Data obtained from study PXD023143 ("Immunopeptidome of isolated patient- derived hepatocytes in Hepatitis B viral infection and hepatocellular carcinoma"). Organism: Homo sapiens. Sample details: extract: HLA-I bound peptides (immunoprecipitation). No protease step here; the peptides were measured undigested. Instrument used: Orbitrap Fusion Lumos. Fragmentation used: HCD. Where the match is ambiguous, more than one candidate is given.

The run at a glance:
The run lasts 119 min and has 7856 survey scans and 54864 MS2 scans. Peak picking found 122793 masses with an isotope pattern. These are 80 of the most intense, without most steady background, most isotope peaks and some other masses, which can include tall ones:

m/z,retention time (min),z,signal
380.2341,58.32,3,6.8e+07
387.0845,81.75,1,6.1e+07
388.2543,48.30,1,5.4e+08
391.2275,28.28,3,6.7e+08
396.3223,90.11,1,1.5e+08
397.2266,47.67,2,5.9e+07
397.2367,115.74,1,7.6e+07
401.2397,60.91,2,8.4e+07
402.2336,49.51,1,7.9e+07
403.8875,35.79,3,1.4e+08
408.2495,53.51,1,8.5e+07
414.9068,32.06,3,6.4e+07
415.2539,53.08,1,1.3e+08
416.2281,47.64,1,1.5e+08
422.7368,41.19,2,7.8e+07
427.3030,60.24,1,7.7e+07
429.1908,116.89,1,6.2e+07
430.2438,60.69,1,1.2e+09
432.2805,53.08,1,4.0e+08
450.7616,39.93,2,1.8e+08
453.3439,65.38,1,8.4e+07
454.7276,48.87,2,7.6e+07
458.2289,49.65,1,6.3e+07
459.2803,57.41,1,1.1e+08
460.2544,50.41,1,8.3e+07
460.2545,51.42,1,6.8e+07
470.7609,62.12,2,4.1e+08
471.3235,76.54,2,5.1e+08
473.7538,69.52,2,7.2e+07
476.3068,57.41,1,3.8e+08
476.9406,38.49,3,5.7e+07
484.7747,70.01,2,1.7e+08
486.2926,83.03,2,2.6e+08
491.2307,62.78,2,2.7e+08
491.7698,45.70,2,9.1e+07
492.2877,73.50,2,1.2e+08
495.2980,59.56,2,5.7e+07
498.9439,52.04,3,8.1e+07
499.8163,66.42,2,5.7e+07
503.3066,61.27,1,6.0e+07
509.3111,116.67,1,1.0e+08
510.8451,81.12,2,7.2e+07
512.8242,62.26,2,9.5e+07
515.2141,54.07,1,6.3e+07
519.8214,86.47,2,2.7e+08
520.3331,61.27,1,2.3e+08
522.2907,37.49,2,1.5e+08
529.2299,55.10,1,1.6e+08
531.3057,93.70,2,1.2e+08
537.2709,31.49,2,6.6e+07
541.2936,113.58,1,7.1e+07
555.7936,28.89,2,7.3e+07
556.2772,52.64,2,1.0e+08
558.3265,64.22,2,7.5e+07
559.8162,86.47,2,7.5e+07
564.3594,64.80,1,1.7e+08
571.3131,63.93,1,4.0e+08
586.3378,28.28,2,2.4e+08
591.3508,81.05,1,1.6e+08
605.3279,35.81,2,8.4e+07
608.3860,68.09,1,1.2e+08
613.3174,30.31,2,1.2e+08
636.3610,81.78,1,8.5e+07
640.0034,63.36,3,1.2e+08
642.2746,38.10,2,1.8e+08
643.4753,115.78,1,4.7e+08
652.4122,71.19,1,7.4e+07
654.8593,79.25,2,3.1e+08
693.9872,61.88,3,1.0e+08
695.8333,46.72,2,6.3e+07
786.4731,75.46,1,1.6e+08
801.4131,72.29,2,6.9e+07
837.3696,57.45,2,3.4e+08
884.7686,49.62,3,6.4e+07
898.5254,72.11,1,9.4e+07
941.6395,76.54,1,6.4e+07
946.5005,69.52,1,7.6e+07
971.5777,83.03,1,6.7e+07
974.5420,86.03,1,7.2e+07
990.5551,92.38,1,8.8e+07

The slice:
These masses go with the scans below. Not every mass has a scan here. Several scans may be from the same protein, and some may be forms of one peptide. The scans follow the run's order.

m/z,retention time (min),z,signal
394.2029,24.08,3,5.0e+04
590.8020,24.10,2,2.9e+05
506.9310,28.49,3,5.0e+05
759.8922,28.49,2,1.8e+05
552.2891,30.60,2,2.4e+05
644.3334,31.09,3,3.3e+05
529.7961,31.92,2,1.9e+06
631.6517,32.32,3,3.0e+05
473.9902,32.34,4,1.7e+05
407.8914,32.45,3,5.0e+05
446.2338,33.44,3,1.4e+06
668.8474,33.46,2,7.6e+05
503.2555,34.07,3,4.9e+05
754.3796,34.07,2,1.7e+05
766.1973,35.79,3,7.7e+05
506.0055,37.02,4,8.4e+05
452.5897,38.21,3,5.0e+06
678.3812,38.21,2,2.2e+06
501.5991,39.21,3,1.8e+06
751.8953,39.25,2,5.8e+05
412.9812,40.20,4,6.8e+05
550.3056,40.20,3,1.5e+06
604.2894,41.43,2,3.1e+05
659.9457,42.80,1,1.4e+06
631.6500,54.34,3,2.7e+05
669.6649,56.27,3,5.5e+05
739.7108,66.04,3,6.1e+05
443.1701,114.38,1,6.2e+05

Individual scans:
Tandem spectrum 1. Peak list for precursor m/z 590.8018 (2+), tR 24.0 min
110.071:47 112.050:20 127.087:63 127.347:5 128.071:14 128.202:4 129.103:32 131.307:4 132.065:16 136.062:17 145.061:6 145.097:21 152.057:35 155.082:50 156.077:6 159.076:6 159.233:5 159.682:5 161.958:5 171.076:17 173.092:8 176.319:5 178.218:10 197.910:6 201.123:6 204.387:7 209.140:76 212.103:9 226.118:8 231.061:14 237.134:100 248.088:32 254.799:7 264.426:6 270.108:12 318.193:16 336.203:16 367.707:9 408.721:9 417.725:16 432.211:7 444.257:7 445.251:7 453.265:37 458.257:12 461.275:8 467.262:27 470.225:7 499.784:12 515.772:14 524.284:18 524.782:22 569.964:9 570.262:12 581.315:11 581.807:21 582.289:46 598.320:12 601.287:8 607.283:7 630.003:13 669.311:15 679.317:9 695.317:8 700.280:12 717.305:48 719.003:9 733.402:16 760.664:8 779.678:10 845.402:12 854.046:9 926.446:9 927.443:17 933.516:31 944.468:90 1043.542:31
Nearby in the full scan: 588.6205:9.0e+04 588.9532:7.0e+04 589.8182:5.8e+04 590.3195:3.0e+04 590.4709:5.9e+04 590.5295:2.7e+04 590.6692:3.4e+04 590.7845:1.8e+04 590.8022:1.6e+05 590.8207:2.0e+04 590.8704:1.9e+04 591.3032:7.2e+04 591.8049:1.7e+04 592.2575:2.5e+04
Marked peaks:
| m/z | ion |
|---|---|
| 248.088 | y2 |
| 717.305 | y7 |
| 845.402 | y8 |
| 944.468 | y9 |
| 1043.542 | y10 |
| 237.134 | b2 |
| 336.203 | b3 |
| 733.402 | b7 |
| 417.725 | b8 2+ |
| 933.516 | b9 |
| 467.262 | b9 2+ |
| 524.284 | b10 2+ |
| 231.061 | y2-NH3 |
| 700.280 | y7-NH3 |
| 927.443 | y9-NH3 |
| 318.193 | b3-H2O |
| 408.721 | b8-H2O 2+ |
| 458.257 | b9-H2O 2+ |
| 515.772 | b10-NH3 2+ |
| 209.140 | a2 |
| 582.289 | precursor-NH3 2+ |
| 127.087 | int. PG-CO |
| 155.082 | int. PG |
| 201.123 | int. TV |
| 270.108 | int. PGD |
| 470.225 | int. PGDTV |
| 110.071 | immonium H |
| 524.782 | b10 2+ iso1 |
Match: HVVKPGDTVND, 99%

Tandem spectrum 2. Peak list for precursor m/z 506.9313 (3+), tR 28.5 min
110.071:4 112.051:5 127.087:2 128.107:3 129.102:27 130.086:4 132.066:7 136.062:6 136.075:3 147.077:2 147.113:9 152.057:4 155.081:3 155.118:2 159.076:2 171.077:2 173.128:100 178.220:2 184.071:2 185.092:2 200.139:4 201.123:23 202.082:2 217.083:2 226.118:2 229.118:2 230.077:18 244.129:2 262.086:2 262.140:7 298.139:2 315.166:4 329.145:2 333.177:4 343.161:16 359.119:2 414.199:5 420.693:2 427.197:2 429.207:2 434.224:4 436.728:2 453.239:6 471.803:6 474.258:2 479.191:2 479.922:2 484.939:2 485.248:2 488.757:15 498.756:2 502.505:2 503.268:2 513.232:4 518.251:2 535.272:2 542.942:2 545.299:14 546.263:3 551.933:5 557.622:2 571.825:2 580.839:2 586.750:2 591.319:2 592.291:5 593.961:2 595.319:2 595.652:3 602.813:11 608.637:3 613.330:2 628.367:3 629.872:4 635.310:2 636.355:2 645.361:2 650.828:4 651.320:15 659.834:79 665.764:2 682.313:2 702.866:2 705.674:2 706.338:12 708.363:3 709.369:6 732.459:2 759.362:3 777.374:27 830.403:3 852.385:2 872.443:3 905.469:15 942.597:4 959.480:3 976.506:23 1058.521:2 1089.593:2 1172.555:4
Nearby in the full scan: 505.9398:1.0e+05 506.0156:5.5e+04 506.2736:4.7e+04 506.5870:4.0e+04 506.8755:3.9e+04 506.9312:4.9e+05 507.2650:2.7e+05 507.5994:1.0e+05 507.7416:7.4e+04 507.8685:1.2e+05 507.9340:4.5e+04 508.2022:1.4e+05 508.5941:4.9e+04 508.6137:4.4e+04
Marked peaks:
| m/z | ion |
|---|---|
| 147.113 | y1 |
| 262.140 | y2 |
| 333.177 | y3 |
| 434.224 | y4 |
| 535.272 | y5 |
| 592.291 | y6 |
| 706.338 | y7 |
| 777.374 | y8 |
| 905.469 | y9 |
| 453.239 | y9 2+ |
| 976.506 | y10 |
| 488.757 | y10 2+ |
| 1089.593 | y11 |
| 545.299 | y11 2+ |
| 602.813 | y12 2+ |
| 659.834 | y13 2+ |
| 709.369 | y14 2+ |
| 201.123 | b2 |
| 315.166 | b3 |
| 129.102 | y1-H2O |
| 130.086 | y1-NH3 |
| 244.129 | y2-H2O |
| 518.251 | y5-NH3 |
| 759.362 | y8-H2O |
| 959.480 | y10-NH3 |
| 650.828 | y13-H2O 2+ |
| 651.320 | y13-NH3 2+ |
| 298.139 | b3-NH3 |
| 173.128 | a2 |
| 159.076 | int. GT |
| 200.139 | int. AK |
| 202.082 | int. ND-CO |
| 229.118 | int. DI |
| 230.077 | int. ND |
| 329.145 | int. VND |
| 343.161 | int. NDI |
| 414.199 | int. NDIA |
Match: TVNDIAKANGTTADK, 99%

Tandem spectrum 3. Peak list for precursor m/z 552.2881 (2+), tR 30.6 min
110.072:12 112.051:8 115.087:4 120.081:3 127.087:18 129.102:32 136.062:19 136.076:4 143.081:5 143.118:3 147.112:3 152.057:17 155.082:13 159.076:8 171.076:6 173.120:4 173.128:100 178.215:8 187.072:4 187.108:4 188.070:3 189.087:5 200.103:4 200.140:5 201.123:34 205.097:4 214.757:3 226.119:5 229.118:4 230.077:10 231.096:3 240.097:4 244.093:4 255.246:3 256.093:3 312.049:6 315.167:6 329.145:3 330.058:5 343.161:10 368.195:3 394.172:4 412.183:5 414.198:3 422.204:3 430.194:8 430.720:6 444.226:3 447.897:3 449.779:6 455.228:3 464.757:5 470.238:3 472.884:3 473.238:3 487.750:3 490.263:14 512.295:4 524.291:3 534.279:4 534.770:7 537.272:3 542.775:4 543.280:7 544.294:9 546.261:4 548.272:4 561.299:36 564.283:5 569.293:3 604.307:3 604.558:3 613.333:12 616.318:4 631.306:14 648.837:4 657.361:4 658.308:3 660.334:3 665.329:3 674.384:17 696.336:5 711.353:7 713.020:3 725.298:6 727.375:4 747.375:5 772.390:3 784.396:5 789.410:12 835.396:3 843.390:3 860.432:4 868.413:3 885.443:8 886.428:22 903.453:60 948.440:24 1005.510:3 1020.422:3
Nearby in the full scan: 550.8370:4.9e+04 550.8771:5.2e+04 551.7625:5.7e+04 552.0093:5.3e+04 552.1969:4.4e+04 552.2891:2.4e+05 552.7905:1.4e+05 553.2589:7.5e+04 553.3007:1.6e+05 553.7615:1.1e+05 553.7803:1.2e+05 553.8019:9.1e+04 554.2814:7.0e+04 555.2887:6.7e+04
Compared with scan 2, the neutral mass is about 415.21 Da lighter. The peaks in common include that scan's b2 and b3. Moved by the same mass: scan 2's y9 to 490.263 (y5 here), y10 to 561.299 (y6 here), y11 to 674.384 (y7 here).
Marked peaks:
| m/z | ion |
|---|---|
| 490.263 | y5 |
| 561.299 | y6 |
| 674.384 | y7 |
| 789.410 | y8 |
| 903.453 | y9 |
| 201.123 | b2 |
| 315.167 | b3 |
| 430.194 | b4 |
| 543.280 | b5 |
| 159.076 | y2-H2O |
| 473.238 | y5-NH3 |
| 657.361 | y7-NH3 |
| 772.390 | y8-NH3 |
| 885.443 | y9-H2O |
| 886.428 | y9-NH3 |
| 412.183 | b4-H2O |
| 173.128 | a2 |
| 200.140 | int. AK |
| 229.118 | int. DI |
| 230.077 | int. ND |
| 329.145 | int. VND |
| 343.161 | int. NDI |
| 414.198 | int. NDIA |
Match: TVNDIAKANGT, 95%

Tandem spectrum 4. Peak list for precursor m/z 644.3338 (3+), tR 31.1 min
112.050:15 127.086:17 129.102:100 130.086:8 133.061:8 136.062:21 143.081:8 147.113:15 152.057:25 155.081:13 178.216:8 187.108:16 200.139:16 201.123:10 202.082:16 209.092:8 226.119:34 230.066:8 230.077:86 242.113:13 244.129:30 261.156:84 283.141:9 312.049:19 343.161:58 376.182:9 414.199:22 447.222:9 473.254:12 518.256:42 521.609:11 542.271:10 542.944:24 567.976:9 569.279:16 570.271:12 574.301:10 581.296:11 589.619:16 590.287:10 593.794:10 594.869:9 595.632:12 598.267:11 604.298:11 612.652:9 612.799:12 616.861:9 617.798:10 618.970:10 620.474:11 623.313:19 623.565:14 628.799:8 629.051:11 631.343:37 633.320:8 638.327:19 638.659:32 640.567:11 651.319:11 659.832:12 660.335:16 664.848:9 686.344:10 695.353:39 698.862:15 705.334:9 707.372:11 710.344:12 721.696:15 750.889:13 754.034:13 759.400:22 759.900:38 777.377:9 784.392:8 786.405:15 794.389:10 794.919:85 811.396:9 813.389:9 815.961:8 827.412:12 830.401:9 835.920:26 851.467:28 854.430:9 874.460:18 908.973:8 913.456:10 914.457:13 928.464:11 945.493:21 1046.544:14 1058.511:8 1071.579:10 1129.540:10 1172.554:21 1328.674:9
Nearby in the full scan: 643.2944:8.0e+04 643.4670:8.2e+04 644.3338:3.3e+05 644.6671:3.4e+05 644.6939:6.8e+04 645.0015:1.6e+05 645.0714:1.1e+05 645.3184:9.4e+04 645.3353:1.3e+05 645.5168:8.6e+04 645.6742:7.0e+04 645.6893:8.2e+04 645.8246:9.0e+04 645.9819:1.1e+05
Marked peaks:
| m/z | ion |
|---|---|
| 147.113 | y1 |
| 261.156 | y2 |
| 376.182 | y3 |
| 447.222 | y4 |
| 518.256 | y5 |
| 631.343 | y6 |
| 874.460 | y8 |
| 945.493 | y9 |
| 473.254 | y9 2+ |
| 1046.544 | y10 |
| 574.301 | y11 2+ |
| 659.832 | y13 2+ |
| 695.353 | y14 2+ |
| 759.400 | y15 2+ |
| 794.919 | y16 2+ |
| 851.467 | y17 2+ |
| 567.976 | y17 3+ |
| 908.973 | y18 2+ |
| 230.077 | b2 |
| 343.161 | b3 |
| 414.199 | b4 |
| 784.392 | b8 |
| 1172.554 | b12 |
| 707.372 | b14 2+ |
| 835.920 | b17 2+ |
| 129.102 | y1-H2O |
| 130.086 | y1-NH3 |
| 244.129 | y2-NH3 |
| 651.319 | y13-NH3 2+ |
| 686.344 | y14-H2O 2+ |
| 750.889 | y15-NH3 2+ |
| 786.405 | y16-NH3 2+ |
| 710.344 | b7-NH3 |
| 698.862 | b14-NH3 2+ |
| 827.412 | b17-NH3 2+ |
| 202.082 | a2 |
| 638.327 | precursor-H2O 3+ |
| 638.659 | precursor-NH3 3+ |
| 143.081 | int. AA |
| 200.139 | int. AK |
| 660.335 | y13 2+ iso1 |
| 759.900 | y15 2+ iso1 |
Match: NDIAKANGTTADKIAADNK, 99%

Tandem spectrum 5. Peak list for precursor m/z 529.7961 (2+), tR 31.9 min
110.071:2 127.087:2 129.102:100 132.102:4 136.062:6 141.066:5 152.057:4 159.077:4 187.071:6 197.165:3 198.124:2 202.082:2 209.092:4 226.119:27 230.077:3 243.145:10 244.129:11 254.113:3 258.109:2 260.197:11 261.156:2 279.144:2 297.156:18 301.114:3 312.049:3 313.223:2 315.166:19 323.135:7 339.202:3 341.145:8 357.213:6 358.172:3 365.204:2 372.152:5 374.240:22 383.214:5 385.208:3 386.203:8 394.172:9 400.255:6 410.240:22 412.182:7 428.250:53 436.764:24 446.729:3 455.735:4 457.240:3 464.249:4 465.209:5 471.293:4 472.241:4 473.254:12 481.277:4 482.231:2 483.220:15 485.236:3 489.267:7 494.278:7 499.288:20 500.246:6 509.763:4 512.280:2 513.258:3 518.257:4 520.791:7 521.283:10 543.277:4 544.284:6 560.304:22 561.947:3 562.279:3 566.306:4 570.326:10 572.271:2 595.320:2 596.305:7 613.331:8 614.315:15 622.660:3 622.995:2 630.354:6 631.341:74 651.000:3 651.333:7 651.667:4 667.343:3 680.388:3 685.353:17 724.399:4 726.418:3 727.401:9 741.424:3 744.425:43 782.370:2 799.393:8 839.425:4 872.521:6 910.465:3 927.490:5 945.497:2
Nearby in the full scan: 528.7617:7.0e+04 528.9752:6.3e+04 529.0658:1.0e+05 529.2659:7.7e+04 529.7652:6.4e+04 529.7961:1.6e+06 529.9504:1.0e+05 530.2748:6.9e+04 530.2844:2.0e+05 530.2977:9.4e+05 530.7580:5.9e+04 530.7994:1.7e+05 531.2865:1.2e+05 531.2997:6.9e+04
Marked peaks:
| m/z | ion |
|---|---|
| 132.102 | y1 |
| 260.197 | y2 |
| 374.240 | y3 |
| 489.267 | y4 |
| 560.304 | y5 |
| 631.341 | y6 |
| 744.425 | y7 |
| 872.521 | y8 |
| 436.764 | y8 2+ |
| 494.278 | y9 2+ |
| 187.071 | b2 |
| 315.166 | b3 |
| 428.250 | b4 |
| 499.288 | b5 |
| 570.326 | b6 |
| 685.353 | b7 |
| 799.393 | b8 |
| 927.490 | b9 |
| 464.249 | b9 2+ |
| 357.213 | y3-NH3 |
| 472.241 | y4-NH3 |
| 543.277 | y5-NH3 |
| 613.331 | y6-H2O |
| 614.315 | y6-NH3 |
| 726.418 | y7-H2O |
| 727.401 | y7-NH3 |
| 297.156 | b3-H2O |
| 410.240 | b4-H2O |
| 481.277 | b5-H2O |
| 667.343 | b7-H2O |
| 782.370 | b8-NH3 |
| 910.465 | b9-NH3 |
| 455.735 | b9-NH3 2+ |
| 159.077 | a2 |
| 400.255 | a4 |
| 471.293 | a5 |
| 520.791 | precursor-H2O 2+ |
| 521.283 | precursor-NH3 2+ |
| 202.082 | int. DN-CO |
| 230.077 | int. DN |
| 243.145 | int. NK |
| 244.129 | int. DK |
| 258.109 | int. AAD |
| 301.114 | int. ADN |
| 313.223 | int. KIA |
| 358.172 | int. DNK |
| 372.152 | int. AADN |
Match: ADKIAADNKL, 99%

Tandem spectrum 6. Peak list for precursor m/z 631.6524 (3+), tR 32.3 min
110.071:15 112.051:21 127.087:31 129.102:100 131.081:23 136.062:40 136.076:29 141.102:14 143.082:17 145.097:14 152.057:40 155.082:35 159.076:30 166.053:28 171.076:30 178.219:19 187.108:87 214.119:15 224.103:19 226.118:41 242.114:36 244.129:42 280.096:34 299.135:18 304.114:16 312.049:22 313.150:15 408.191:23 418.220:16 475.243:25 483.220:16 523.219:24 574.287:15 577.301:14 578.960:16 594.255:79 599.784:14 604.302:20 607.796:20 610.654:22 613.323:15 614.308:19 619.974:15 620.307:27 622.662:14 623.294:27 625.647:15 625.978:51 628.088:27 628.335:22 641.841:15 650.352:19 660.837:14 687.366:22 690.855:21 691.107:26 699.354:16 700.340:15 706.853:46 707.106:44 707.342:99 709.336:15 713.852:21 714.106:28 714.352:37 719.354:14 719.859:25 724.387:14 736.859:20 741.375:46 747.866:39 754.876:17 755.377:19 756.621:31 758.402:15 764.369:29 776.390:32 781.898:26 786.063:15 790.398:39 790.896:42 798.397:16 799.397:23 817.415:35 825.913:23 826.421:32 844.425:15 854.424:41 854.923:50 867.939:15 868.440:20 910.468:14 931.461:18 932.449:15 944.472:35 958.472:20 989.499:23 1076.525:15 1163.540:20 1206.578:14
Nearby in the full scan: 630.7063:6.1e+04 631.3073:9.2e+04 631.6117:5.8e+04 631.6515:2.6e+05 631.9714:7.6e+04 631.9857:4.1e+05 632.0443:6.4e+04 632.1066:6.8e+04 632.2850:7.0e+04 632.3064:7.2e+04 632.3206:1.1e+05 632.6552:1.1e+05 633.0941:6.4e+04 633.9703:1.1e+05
Marked peaks:
| m/z | ion |
|---|---|
| 166.053 | y1 |
| 280.096 | y2 |
| 408.191 | y3 |
| 523.219 | y4 |
| 594.255 | y5 |
| 707.342 | y6 |
| 418.220 | y7 2+ |
| 475.243 | y8 2+ |
| 1206.578 | y11 |
| 724.387 | y13 2+ |
| 781.898 | y14 2+ |
| 817.415 | y15 2+ |
| 867.939 | y16 2+ |
| 578.960 | y16 3+ |
| 159.076 | b2 |
| 574.287 | b6 |
| 687.366 | b7 |
| 758.402 | b8 |
| 944.472 | b10 |
| 650.352 | b13 2+ |
| 931.461 | y8-H2O |
| 932.449 | y8-NH3 |
| 242.114 | b3-H2O |
| 313.150 | b4-H2O |
| 741.375 | b8-NH3 |
| 641.841 | b13-NH3 2+ |
| 131.081 | a2 |
| 625.647 | precursor-H2O 3+ |
| 625.978 | precursor-NH3 3+ |
| 868.440 | y16 2+ iso1 |
Match: GTTADKIAADNKLADKNM[Oxidation], 99%

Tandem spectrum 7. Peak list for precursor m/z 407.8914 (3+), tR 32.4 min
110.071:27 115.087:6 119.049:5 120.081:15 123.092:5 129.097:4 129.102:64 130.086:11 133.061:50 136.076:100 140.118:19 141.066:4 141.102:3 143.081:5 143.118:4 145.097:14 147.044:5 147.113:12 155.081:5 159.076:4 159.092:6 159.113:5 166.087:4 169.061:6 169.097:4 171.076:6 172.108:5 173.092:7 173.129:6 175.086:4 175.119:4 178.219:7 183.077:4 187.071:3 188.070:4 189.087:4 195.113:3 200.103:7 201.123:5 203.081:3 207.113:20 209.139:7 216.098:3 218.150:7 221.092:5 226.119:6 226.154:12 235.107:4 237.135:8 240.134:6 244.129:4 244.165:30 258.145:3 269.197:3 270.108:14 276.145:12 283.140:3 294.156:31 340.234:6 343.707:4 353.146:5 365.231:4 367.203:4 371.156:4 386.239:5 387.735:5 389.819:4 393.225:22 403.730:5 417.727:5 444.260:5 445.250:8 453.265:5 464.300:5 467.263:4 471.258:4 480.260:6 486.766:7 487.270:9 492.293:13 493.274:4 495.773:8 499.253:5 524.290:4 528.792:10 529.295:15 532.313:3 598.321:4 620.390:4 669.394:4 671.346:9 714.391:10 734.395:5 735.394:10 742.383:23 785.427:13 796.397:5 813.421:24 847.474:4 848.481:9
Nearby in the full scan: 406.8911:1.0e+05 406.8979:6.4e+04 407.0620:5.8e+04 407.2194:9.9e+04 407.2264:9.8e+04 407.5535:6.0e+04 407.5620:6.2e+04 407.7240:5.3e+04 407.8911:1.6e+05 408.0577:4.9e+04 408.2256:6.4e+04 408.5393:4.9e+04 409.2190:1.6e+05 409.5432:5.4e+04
Marked peaks:
| m/z | ion |
|---|---|
| 133.061 | y1 |
| 294.156 | b3 |
| 393.225 | b4 |
| 492.293 | b5 |
| 620.390 | b6 |
| 387.735 | b8 2+ |
| 445.250 | b9 2+ |
| 495.773 | b10 2+ |
| 276.145 | b3-H2O |
| 486.766 | b10-H2O 2+ |
| 129.102 | a2 |
| 365.231 | a4 |
| 464.300 | a5 |
| 270.108 | int. PGD |
| 371.156 | int. PGDT |
| 110.071 | immonium H |
Match: GVHVVKPGDTVN, 99%

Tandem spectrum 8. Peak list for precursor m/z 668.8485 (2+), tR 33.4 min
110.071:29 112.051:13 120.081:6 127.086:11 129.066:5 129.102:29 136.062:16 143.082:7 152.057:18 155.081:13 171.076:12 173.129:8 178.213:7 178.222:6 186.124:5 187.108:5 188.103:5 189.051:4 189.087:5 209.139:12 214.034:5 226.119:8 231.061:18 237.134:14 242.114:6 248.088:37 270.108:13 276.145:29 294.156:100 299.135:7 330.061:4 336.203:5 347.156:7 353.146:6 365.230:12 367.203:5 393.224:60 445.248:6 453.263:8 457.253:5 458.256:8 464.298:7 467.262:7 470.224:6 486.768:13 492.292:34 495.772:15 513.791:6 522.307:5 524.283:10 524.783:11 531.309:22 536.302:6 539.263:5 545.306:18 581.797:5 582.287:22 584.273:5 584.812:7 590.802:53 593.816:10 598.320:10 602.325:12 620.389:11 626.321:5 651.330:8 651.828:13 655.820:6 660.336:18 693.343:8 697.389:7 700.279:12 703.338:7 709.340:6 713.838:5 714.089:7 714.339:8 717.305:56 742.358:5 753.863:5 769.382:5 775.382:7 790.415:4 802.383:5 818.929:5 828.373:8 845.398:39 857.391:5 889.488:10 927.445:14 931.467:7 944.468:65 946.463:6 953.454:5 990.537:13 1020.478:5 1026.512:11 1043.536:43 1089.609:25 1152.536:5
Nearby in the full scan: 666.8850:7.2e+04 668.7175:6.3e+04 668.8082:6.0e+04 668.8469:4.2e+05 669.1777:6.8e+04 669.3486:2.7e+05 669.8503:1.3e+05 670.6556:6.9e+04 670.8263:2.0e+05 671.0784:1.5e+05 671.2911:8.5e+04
Relative to scan 7, this peptide measures about 115.03 Da heavier. Recurring here: that scan's b3, b4, b5, b6, b9 2+ and b10 2+. Shifted by that mass: scan 7's y1 to 248.088 (y2 here).
Marked peaks:
| m/z | ion |
|---|---|
| 248.088 | y2 |
| 347.156 | y3 |
| 717.305 | y7 |
| 845.398 | y8 |
| 944.468 | y9 |
| 1043.536 | y10 |
| 590.802 | y11 2+ |
| 294.156 | b3 |
| 393.224 | b4 |
| 492.292 | b5 |
| 620.389 | b6 |
| 889.488 | b9 |
| 445.248 | b9 2+ |
| 990.537 | b10 |
| 495.772 | b10 2+ |
| 1089.609 | b11 |
| 545.306 | b11 2+ |
| 602.325 | b12 2+ |
| 231.061 | y2-NH3 |
| 700.279 | y7-NH3 |
| 828.373 | y8-NH3 |
| 927.445 | y9-NH3 |
| 1026.512 | y10-NH3 |
| 581.797 | y11-H2O 2+ |
| 582.287 | y11-NH3 2+ |
| 276.145 | b3-H2O |
| 486.768 | b10-H2O 2+ |
| 536.302 | b11-H2O 2+ |
| 593.816 | b12-NH3 2+ |
| 129.102 | a2 |
| 365.230 | a4 |
| 464.298 | a5 |
| 660.336 | precursor-NH3 2+ |
| 127.086 | int. PG-CO |
| 155.081 | int. PG |
| 209.139 | int. VH-CO |
| 237.134 | int. VH |
| 270.108 | int. PGD |
| 336.203 | int. VHV |
| 470.224 | int. PGDTV |
| 110.071 | immonium H |
Match: GVHVVKPGDTVND, 99%

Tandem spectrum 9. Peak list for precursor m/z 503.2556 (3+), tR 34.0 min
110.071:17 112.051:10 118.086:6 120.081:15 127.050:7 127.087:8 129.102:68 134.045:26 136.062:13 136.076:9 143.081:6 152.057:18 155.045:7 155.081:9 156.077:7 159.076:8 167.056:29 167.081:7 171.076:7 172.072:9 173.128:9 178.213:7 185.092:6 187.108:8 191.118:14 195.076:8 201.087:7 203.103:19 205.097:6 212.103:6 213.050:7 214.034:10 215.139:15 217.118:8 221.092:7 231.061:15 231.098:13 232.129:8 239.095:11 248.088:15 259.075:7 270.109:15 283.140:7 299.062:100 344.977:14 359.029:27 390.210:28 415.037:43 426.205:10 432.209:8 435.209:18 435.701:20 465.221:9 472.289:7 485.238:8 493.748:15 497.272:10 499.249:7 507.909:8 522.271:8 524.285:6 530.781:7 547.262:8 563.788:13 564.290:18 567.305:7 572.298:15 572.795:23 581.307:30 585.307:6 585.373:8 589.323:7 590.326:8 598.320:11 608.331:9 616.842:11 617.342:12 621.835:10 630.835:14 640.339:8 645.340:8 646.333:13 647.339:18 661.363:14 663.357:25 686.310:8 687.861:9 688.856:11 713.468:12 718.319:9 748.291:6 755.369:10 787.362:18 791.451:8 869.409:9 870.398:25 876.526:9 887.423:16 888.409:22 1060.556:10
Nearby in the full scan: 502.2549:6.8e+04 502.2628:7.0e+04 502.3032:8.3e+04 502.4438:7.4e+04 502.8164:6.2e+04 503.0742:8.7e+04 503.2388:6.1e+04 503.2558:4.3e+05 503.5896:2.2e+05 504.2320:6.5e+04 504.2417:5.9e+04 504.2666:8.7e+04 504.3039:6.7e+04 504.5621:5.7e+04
Relative to scan 8, the neutral mass is about 171.06 Da heavier. Shared peaks include that scan's y2. Moved by the same mass: that scan's b3 to 465.221 (b5 here), b4 to 564.290 (b6 here), b5 to 663.357 (b7 here), b6 to 791.451 (b8 here), b9 to 1060.556 (b11 here).
Marked peaks:
| m/z | ion |
|---|---|
| 134.045 | y1 |
| 248.088 | y2 |
| 522.271 | y10 2+ |
| 640.339 | y12 2+ |
| 172.072 | b2 |
| 465.221 | b5 |
| 564.290 | b6 |
| 663.357 | b7 |
| 791.451 | b8 |
| 1060.556 | b11 |
| 530.781 | b11 2+ |
| 581.307 | b12 2+ |
| 630.835 | b13 2+ |
| 687.861 | b14 2+ |
| 231.061 | y2-NH3 |
| 155.045 | b2-NH3 |
| 547.262 | b6-NH3 |
| 646.333 | b7-NH3 |
| 572.298 | b12-H2O 2+ |
| 572.795 | b12-NH3 2+ |
| 621.835 | b13-H2O 2+ |
| 270.109 | int. PGD |
| 110.071 | immonium H |
Match: GNGVHVVKPGDTVND, 99%

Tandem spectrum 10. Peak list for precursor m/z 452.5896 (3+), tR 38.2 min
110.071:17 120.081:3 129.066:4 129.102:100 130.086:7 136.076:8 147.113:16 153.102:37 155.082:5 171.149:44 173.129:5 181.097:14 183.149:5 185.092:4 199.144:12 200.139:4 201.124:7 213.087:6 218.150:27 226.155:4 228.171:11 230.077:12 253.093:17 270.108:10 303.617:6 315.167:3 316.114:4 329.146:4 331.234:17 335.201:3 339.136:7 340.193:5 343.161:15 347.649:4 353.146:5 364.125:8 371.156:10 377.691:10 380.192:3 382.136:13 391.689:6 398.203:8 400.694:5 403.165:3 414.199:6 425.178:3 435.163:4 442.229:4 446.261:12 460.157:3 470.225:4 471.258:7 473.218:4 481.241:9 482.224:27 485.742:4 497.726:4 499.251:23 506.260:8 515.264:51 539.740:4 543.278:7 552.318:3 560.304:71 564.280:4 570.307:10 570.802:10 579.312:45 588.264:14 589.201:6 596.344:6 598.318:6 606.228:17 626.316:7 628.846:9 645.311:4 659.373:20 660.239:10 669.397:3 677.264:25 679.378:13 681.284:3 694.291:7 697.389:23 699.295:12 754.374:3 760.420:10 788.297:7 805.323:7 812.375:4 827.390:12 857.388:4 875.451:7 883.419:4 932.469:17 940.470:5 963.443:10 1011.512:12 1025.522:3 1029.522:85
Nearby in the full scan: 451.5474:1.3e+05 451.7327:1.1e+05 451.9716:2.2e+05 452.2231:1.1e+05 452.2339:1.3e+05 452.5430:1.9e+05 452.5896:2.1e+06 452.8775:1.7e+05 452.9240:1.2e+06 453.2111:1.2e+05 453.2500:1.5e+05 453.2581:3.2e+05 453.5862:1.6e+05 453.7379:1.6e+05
Marked peaks:
| m/z | ion |
|---|---|
| 147.113 | y1 |
| 218.150 | y2 |
| 331.234 | y3 |
| 446.261 | y4 |
| 560.304 | y5 |
| 659.373 | y6 |
| 760.420 | y7 |
| 875.451 | y8 |
| 932.469 | y9 |
| 1029.522 | y10 |
| 515.264 | y10 2+ |
| 579.312 | y11 2+ |
| 628.846 | y12 2+ |
| 199.144 | b2 |
| 596.344 | b6 |
| 697.389 | b7 |
| 1025.522 | b10 |
| 129.102 | y1-H2O |
| 130.086 | y1-NH3 |
| 200.139 | y2-H2O |
| 201.124 | y2-NH3 |
| 543.278 | y5-NH3 |
| 1011.512 | y10-H2O |
| 506.260 | y10-H2O 2+ |
| 570.307 | y11-H2O 2+ |
| 570.802 | y11-NH3 2+ |
| 679.378 | b7-H2O |
| 340.193 | b7-H2O 2+ |
| 171.149 | a2 |
| 669.397 | a7 |
| 155.082 | int. PG |
| 226.155 | int. KP |
| 228.171 | int. VK |
| 230.077 | int. ND |
| 270.108 | int. PGD |
| 315.167 | int. TVN |
| 329.146 | int. VND |
| 343.161 | int. NDI |
| 371.156 | int. PGDT |
| 398.203 | int. KPGD |
| 414.199 | int. NDIA |
| 442.229 | int. VNDI |
| 470.225 | int. PGDTV |
Match: VVKPGDTVNDIAK, 99%

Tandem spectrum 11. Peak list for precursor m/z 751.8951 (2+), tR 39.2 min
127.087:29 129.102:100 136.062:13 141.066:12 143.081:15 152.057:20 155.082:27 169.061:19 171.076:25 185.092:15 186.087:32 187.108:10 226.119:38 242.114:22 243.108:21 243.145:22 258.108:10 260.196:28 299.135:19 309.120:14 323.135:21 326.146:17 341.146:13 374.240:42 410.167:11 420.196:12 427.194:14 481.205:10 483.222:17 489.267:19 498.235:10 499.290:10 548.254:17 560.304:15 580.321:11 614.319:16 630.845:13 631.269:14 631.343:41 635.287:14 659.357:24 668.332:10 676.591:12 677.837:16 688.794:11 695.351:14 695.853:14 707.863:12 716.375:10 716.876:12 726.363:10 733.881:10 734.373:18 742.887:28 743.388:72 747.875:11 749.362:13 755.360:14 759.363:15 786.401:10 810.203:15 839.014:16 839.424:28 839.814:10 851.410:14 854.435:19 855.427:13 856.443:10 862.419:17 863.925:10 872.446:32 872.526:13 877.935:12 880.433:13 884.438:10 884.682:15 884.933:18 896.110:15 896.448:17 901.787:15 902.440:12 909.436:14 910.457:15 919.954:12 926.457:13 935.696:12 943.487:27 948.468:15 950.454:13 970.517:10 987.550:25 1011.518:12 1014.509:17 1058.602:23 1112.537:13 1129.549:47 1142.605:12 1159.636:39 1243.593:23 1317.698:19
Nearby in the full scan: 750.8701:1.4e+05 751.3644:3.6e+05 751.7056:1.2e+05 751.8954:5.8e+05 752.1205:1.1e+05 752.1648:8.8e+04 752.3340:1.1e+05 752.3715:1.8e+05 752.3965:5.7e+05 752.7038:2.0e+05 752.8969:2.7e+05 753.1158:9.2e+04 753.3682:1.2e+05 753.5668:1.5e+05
Relative to scan 5, this peptide measures about 444.20 Da heavier. Shared peaks include scan 5's y2, y3, y4, y5, y6 and y8. Shifted by that mass: scan 5's b2 to 631.269 (b7 here), b3 to 759.363 (b8 here), b4 to 872.446 (b9 here), b5 to 943.487 (b10 here), b6 to 1014.509 (b11 here).
Marked peaks:
| m/z | ion |
|---|---|
| 260.196 | y2 |
| 374.240 | y3 |
| 489.267 | y4 |
| 560.304 | y5 |
| 631.343 | y6 |
| 872.526 | y8 |
| 987.550 | y9 |
| 1159.636 | y11 |
| 580.321 | y11 2+ |
| 630.845 | y12 2+ |
| 1317.698 | y13 |
| 659.357 | y13 2+ |
| 716.375 | y14 2+ |
| 186.087 | b2 |
| 243.108 | b3 |
| 631.269 | b7 |
| 759.363 | b8 |
| 872.446 | b9 |
| 943.487 | b10 |
| 1014.509 | b11 |
| 1129.549 | b12 |
| 1243.593 | b13 |
| 614.319 | y6-NH3 |
| 970.517 | y9-NH3 |
| 1142.605 | y11-NH3 |
| 707.863 | y14-NH3 2+ |
| 169.061 | b2-NH3 |
| 326.146 | b4-H2O |
| 427.194 | b5-H2O |
| 498.235 | b6-H2O |
| 854.435 | b9-H2O |
| 855.427 | b9-NH3 |
| 926.457 | b10-NH3 |
| 1112.537 | b12-NH3 |
| 677.837 | b14-NH3 2+ |
| 742.887 | precursor-H2O 2+ |
| 743.388 | precursor-NH3 2+ |
| 143.081 | int. AA |
| 243.145 | int. NK |
| 258.108 | int. AAD |
| 716.876 | y14 2+ iso1 |
Match: ANGTTADKIAADNKL, 99%

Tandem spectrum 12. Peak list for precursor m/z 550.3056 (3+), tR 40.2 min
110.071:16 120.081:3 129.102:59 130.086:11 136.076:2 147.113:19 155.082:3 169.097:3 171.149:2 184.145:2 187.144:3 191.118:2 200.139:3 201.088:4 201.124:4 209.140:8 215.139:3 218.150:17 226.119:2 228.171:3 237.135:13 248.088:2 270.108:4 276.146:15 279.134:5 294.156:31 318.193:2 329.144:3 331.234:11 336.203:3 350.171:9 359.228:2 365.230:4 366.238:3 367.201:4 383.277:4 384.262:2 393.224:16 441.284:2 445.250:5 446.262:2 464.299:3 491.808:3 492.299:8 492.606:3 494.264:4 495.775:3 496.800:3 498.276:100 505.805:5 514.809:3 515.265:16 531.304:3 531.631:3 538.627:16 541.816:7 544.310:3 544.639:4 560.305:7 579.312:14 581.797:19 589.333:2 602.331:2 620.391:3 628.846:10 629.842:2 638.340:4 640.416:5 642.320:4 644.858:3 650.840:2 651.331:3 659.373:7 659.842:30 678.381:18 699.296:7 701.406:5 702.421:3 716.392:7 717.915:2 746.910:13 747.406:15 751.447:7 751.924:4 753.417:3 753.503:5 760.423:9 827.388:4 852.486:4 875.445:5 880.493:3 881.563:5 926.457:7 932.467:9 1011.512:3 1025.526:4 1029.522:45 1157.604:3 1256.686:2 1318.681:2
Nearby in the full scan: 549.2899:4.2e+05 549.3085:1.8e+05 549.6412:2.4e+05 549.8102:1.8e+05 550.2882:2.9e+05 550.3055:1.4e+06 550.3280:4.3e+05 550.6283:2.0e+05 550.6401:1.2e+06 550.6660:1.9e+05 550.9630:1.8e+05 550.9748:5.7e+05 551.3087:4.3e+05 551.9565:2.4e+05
Relative to scan 10, the neutral mass is about 293.15 Da heavier. Recurring here: scan 10's y6, y7, y8, y9, y10, y10 2+, y11 2+ and y12 2+. Shifted by that mass: scan 10's b2 to 492.299 (b5 here), b10 to 1318.681 (b13 here).
Marked peaks:
| m/z | ion |
|---|---|
| 147.113 | y1 |
| 218.150 | y2 |
| 331.234 | y3 |
| 446.262 | y4 |
| 560.305 | y5 |
| 659.373 | y6 |
| 760.423 | y7 |
| 875.445 | y8 |
| 932.467 | y9 |
| 1029.522 | y10 |
| 515.265 | y10 2+ |
| 579.312 | y11 2+ |
| 1256.686 | y12 |
| 628.846 | y12 2+ |
| 678.381 | y13 2+ |
| 746.910 | y14 2+ |
| 498.276 | y14 3+ |
| 294.156 | b3 |
| 393.224 | b4 |
| 492.299 | b5 |
| 620.391 | b6 |
| 359.228 | b7 2+ |
| 445.250 | b9 2+ |
| 495.775 | b10 2+ |
| 602.331 | b12 2+ |
| 1318.681 | b13 |
| 659.842 | b13 2+ |
| 716.392 | b14 2+ |
| 130.086 | y1-NH3 |
| 200.139 | y2-H2O |
| 201.124 | y2-NH3 |
| 1011.512 | y10-H2O |
| 276.146 | b3-H2O |
| 650.840 | b13-H2O 2+ |
| 651.331 | b13-NH3 2+ |
| 129.102 | a2 |
| 365.230 | a4 |
| 464.299 | a5 |
| 155.082 | int. PG |
| 209.140 | int. VH-CO |
| 228.171 | int. VK |
| 237.135 | int. VH |
| 270.108 | int. PGD |
| 329.144 | int. VND |
| 336.203 | int. VHV |
| 110.071 | immonium H |
| 747.406 | y14 2+ iso1 |
Match: GVHVVKPGDTVNDIAK, 99%

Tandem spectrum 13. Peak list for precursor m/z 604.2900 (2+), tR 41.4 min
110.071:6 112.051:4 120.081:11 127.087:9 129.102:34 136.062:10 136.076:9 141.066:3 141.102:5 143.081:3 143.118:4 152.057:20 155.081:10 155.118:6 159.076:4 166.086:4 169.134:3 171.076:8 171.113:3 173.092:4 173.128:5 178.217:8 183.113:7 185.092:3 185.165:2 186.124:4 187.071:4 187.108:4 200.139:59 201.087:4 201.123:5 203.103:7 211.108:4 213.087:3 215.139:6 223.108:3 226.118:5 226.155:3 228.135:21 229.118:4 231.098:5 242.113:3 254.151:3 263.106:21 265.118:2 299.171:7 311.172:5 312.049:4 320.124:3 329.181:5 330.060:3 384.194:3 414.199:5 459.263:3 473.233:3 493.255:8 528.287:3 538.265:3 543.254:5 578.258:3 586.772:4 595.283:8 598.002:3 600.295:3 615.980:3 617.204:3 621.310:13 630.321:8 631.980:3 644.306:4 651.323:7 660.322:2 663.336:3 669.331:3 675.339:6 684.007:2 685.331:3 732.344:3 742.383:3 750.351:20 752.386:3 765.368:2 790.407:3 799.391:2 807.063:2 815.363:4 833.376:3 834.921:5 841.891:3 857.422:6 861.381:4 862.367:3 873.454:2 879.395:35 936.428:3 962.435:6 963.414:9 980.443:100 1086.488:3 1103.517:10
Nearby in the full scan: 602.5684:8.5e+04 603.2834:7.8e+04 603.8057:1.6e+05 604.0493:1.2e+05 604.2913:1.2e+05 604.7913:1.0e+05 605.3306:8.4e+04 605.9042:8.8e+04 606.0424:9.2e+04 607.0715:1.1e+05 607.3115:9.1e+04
Marked peaks:
| m/z | ion |
|---|---|
| 166.086 | y1 |
| 223.108 | y2 |
| 493.255 | y4 |
| 621.310 | y5 |
| 750.351 | y6 |
| 879.395 | y7 |
| 980.443 | y8 |
| 228.135 | b2 |
| 329.181 | b3 |
| 320.124 | y3-NH3 |
| 732.344 | y6-H2O |
| 861.381 | y7-H2O |
| 862.367 | y7-NH3 |
| 962.435 | y8-H2O |
| 963.414 | y8-NH3 |
| 538.265 | y9-H2O 2+ |
| 211.108 | b2-NH3 |
| 311.172 | b3-H2O |
| 200.139 | a2 |
| 595.283 | precursor-H2O 2+ |
| 203.103 | int. TE-CO |
| 213.087 | int. TE-H2O |
| 215.139 | int. LT |
| 231.098 | int. TE |
| 543.254 | int. EEQR |
| 120.081 | immonium F |
Match: NLTEEQRNGF, 99%

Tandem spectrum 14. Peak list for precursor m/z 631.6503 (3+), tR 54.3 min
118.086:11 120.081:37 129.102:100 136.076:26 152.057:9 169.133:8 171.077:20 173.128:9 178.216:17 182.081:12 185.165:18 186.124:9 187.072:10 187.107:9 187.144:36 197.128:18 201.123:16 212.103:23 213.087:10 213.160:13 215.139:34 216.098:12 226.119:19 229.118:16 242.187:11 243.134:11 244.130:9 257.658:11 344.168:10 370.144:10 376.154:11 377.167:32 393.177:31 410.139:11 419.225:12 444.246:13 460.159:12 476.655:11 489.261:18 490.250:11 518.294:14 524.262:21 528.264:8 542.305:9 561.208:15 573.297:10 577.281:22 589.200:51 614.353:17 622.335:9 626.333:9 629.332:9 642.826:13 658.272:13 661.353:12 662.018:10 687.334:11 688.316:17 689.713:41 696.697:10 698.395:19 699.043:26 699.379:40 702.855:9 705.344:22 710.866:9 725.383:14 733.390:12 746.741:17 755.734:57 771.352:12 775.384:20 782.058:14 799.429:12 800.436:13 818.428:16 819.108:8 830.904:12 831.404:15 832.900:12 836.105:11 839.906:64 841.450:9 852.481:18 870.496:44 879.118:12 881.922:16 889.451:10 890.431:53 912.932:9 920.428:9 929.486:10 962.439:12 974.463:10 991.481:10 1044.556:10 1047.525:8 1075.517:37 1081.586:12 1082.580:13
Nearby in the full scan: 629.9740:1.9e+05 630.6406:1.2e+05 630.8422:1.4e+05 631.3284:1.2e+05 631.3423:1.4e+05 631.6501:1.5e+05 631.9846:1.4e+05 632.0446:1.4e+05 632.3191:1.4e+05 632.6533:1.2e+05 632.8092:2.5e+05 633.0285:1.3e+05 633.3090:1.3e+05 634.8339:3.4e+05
Marked peaks:
| m/z | ion |
|---|---|
| 377.167 | y3 |
| 490.250 | y4 |
| 577.281 | y5 |
| 705.344 | y6 |
| 818.428 | y7 |
| 710.866 | y12 2+ |
| 775.384 | y13 2+ |
| 839.906 | y14 2+ |
| 890.431 | y15 2+ |
| 215.139 | b2 |
| 1075.517 | b9 |
| 687.334 | y6-H2O |
| 688.316 | y6-NH3 |
| 344.168 | y6-H2O 2+ |
| 830.904 | y14-H2O 2+ |
| 881.922 | y15-NH3 2+ |
| 197.128 | b2-H2O |
| 187.144 | a2 |
| 1047.525 | a9 |
| 444.246 | int. SLKD |
| 120.081 | immonium F |
| 831.404 | y14-H2O 2+ iso1 |
Match: LTEEQRNGFIQSLKDD, 99%

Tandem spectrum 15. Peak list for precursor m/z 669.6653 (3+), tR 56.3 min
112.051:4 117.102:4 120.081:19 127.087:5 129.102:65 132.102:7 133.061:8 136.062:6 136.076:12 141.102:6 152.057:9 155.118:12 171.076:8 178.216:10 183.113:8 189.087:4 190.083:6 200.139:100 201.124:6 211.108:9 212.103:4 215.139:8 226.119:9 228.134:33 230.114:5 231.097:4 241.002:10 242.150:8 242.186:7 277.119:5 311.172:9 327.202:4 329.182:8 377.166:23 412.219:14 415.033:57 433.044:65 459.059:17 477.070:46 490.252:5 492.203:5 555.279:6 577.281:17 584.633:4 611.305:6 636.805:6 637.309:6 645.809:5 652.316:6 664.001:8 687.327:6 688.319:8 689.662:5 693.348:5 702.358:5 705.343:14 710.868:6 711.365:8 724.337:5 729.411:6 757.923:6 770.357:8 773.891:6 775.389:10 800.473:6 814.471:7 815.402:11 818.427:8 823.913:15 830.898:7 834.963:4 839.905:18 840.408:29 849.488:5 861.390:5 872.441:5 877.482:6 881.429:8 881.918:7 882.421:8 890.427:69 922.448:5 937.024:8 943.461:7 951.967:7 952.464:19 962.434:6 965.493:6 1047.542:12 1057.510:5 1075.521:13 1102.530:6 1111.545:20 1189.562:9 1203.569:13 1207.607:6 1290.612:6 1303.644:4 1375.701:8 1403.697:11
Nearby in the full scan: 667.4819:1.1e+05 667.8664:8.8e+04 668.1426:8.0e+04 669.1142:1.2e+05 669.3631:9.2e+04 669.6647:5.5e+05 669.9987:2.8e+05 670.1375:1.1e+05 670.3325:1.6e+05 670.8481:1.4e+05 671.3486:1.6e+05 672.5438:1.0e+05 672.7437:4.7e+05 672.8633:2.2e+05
Against scan 14, the neutral mass is about 114.04 Da heavier. The peaks in common include scan 14's y4, y5, y6, y7, y12 2+, y13 2+, y14 2+ and y15 2+. Moved by the same mass: scan 14's b2 to 329.182 (b3 here), b9 to 1189.562 (b10 here).
Marked peaks:
| m/z | ion |
|---|---|
| 377.166 | y3 |
| 189.087 | y3 2+ |
| 490.252 | y4 |
| 577.281 | y5 |
| 705.343 | y6 |
| 818.427 | y7 |
| 965.493 | y8 |
| 710.868 | y12 2+ |
| 775.389 | y13 2+ |
| 839.905 | y14 2+ |
| 890.427 | y15 2+ |
| 228.134 | b2 |
| 329.182 | b3 |
| 1189.562 | b10 |
| 687.327 | y6-H2O |
| 688.319 | y6-NH3 |
| 1403.697 | y12-NH3 |
| 830.898 | y14-H2O 2+ |
| 881.429 | y15-H2O 2+ |
| 881.918 | y15-NH3 2+ |
| 211.108 | b2-NH3 |
| 311.172 | b3-H2O |
| 200.139 | a2 |
| 120.081 | immonium F |
| 711.365 | y12 2+ iso1 |
| 840.408 | y14 2+ iso1 |
| 882.421 | y15-NH3 2+ iso1 |
Match: NLTEEQRNGFIQSLKDD, 99%

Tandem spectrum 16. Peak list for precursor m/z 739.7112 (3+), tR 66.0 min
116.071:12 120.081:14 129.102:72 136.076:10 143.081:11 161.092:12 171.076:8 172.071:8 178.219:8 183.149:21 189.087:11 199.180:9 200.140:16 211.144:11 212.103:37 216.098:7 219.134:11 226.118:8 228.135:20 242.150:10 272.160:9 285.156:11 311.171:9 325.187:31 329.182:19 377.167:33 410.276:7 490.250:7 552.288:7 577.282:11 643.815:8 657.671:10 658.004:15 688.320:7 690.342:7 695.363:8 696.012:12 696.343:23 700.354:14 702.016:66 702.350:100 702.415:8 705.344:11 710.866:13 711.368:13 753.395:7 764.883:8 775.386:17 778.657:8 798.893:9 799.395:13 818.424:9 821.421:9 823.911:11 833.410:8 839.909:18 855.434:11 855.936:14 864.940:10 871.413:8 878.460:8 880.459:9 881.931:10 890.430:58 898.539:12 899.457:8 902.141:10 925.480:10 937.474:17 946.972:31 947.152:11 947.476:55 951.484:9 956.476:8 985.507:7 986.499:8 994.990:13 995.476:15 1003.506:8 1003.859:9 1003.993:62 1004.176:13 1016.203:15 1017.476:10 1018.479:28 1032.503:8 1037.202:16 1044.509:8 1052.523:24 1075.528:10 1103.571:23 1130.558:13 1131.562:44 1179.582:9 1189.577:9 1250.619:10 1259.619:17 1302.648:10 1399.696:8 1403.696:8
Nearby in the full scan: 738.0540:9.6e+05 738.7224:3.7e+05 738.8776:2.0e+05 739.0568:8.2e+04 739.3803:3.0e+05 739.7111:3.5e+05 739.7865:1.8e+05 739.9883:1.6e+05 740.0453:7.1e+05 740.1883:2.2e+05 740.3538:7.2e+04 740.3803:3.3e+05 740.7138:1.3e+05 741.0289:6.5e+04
Relative to scan 15, this peptide measures about 210.14 Da heavier. Shared peaks include that scan's y4, y5, y6, y7, y12 2+, y13 2+, y14 2+ and y15 2+. Moved by the same mass: that scan's b10 to 1399.696 (b12 here).
Marked peaks:
| m/z | ion |
|---|---|
| 377.167 | y3 |
| 189.087 | y3 2+ |
| 490.250 | y4 |
| 577.282 | y5 |
| 705.344 | y6 |
| 818.424 | y7 |
| 710.866 | y12 2+ |
| 775.386 | y13 2+ |
| 839.909 | y14 2+ |
| 890.430 | y15 2+ |
| 946.972 | y16 2+ |
| 1003.993 | y17 2+ |
| 1052.523 | y18 2+ |
| 702.016 | y18 3+ |
| 211.144 | b2 |
| 325.187 | b3 |
| 1399.696 | b12 |
| 700.354 | b12 2+ |
| 688.320 | y6-NH3 |
| 947.476 | y8-H2O |
| 1403.696 | y12-NH3 |
| 702.350 | y12-NH3 2+ |
| 994.990 | y17-H2O 2+ |
| 995.476 | y17-NH3 2+ |
| 855.434 | b15-H2O 2+ |
| 183.149 | a2 |
| 172.071 | int. NG |
| 200.140 | int. NL-CO |
| 212.103 | int. PN |
| 216.098 | int. QS |
| 228.135 | int. NL |
| 242.150 | int. IQ |
| 311.171 | int. NLT-H2O |
| 329.182 | int. NLT |
| 120.081 | immonium F |
| 711.368 | y12 2+ iso1 |
| 855.936 | b15-H2O 2+ iso1 |
Match: LPNLTEEQRNGFIQSLKDD, 99%

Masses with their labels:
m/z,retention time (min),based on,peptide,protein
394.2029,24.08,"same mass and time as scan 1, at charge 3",HVVKPGDTVND,"spa of Staphylococcus aureus, a contaminant"
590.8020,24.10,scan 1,HVVKPGDTVND,"spa of Staphylococcus aureus, a contaminant"
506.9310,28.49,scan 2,TVNDIAKANGTTADK,"spa of Staphylococcus aureus, a contaminant"
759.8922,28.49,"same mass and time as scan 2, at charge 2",TVNDIAKANGTTADK,"spa of Staphylococcus aureus, a contaminant"
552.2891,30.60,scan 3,TVNDIAKANGT,"spa of Staphylococcus aureus, a contaminant"
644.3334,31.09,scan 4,NDIAKANGTTADKIAADNK,"spa of Staphylococcus aureus, a contaminant"
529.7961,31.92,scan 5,ADKIAADNKL,"spa of Staphylococcus aureus, a contaminant"
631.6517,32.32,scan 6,GTTADKIAADNKLADKNM[Oxidation],"spa of Staphylococcus aureus, a contaminant"
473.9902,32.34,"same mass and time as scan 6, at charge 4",GTTADKIAADNKLADKNM[Oxidation],"spa of Staphylococcus aureus, a contaminant"
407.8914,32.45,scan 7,GVHVVKPGDTVN,"spa of Staphylococcus aureus, a contaminant"
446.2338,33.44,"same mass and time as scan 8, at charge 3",GVHVVKPGDTVND,"spa of Staphylococcus aureus, a contaminant"
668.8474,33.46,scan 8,GVHVVKPGDTVND,"spa of Staphylococcus aureus, a contaminant"
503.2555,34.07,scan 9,GNGVHVVKPGDTVND,"spa of Staphylococcus aureus, a contaminant"
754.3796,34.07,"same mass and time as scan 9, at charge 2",GNGVHVVKPGDTVND,"spa of Staphylococcus aureus, a contaminant"
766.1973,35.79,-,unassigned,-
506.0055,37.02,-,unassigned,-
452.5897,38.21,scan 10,VVKPGDTVNDIAK,"spa of Staphylococcus aureus, a contaminant"
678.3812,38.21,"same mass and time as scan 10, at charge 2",VVKPGDTVNDIAK,"spa of Staphylococcus aureus, a contaminant"
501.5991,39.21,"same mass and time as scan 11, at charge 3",ANGTTADKIAADNKL,"spa of Staphylococcus aureus, a contaminant"
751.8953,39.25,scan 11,ANGTTADKIAADNKL,"spa of Staphylococcus aureus, a contaminant"
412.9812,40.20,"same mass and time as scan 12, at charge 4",GVHVVKPGDTVNDIAK,"spa of Staphylococcus aureus, a contaminant"
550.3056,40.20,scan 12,GVHVVKPGDTVNDIAK,"spa of Staphylococcus aureus, a contaminant"
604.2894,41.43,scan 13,NLTEEQRNGF,"spa of Staphylococcus aureus, a contaminant"
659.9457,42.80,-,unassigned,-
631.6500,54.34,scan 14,LTEEQRNGFIQSLKDD,"spa of Staphylococcus aureus, a contaminant"
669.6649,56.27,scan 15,NLTEEQRNGFIQSLKDD,"spa of Staphylococcus aureus, a contaminant"
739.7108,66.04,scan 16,LPNLTEEQRNGFIQSLKDD,"spa of Staphylococcus aureus, a contaminant"
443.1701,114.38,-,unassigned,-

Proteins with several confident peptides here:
- Scans 1, 2, 3, 4, 5, 6, 7, 8, 9, 10, 11, 12, 13, 14, 15 and 16: 16 peptides of Immunoglobulin G-binding protein A (spa, P38507, Staphylococcus aureus), a common contaminant. These scans cover residues 288-306 and 411-448 of its 508 residues.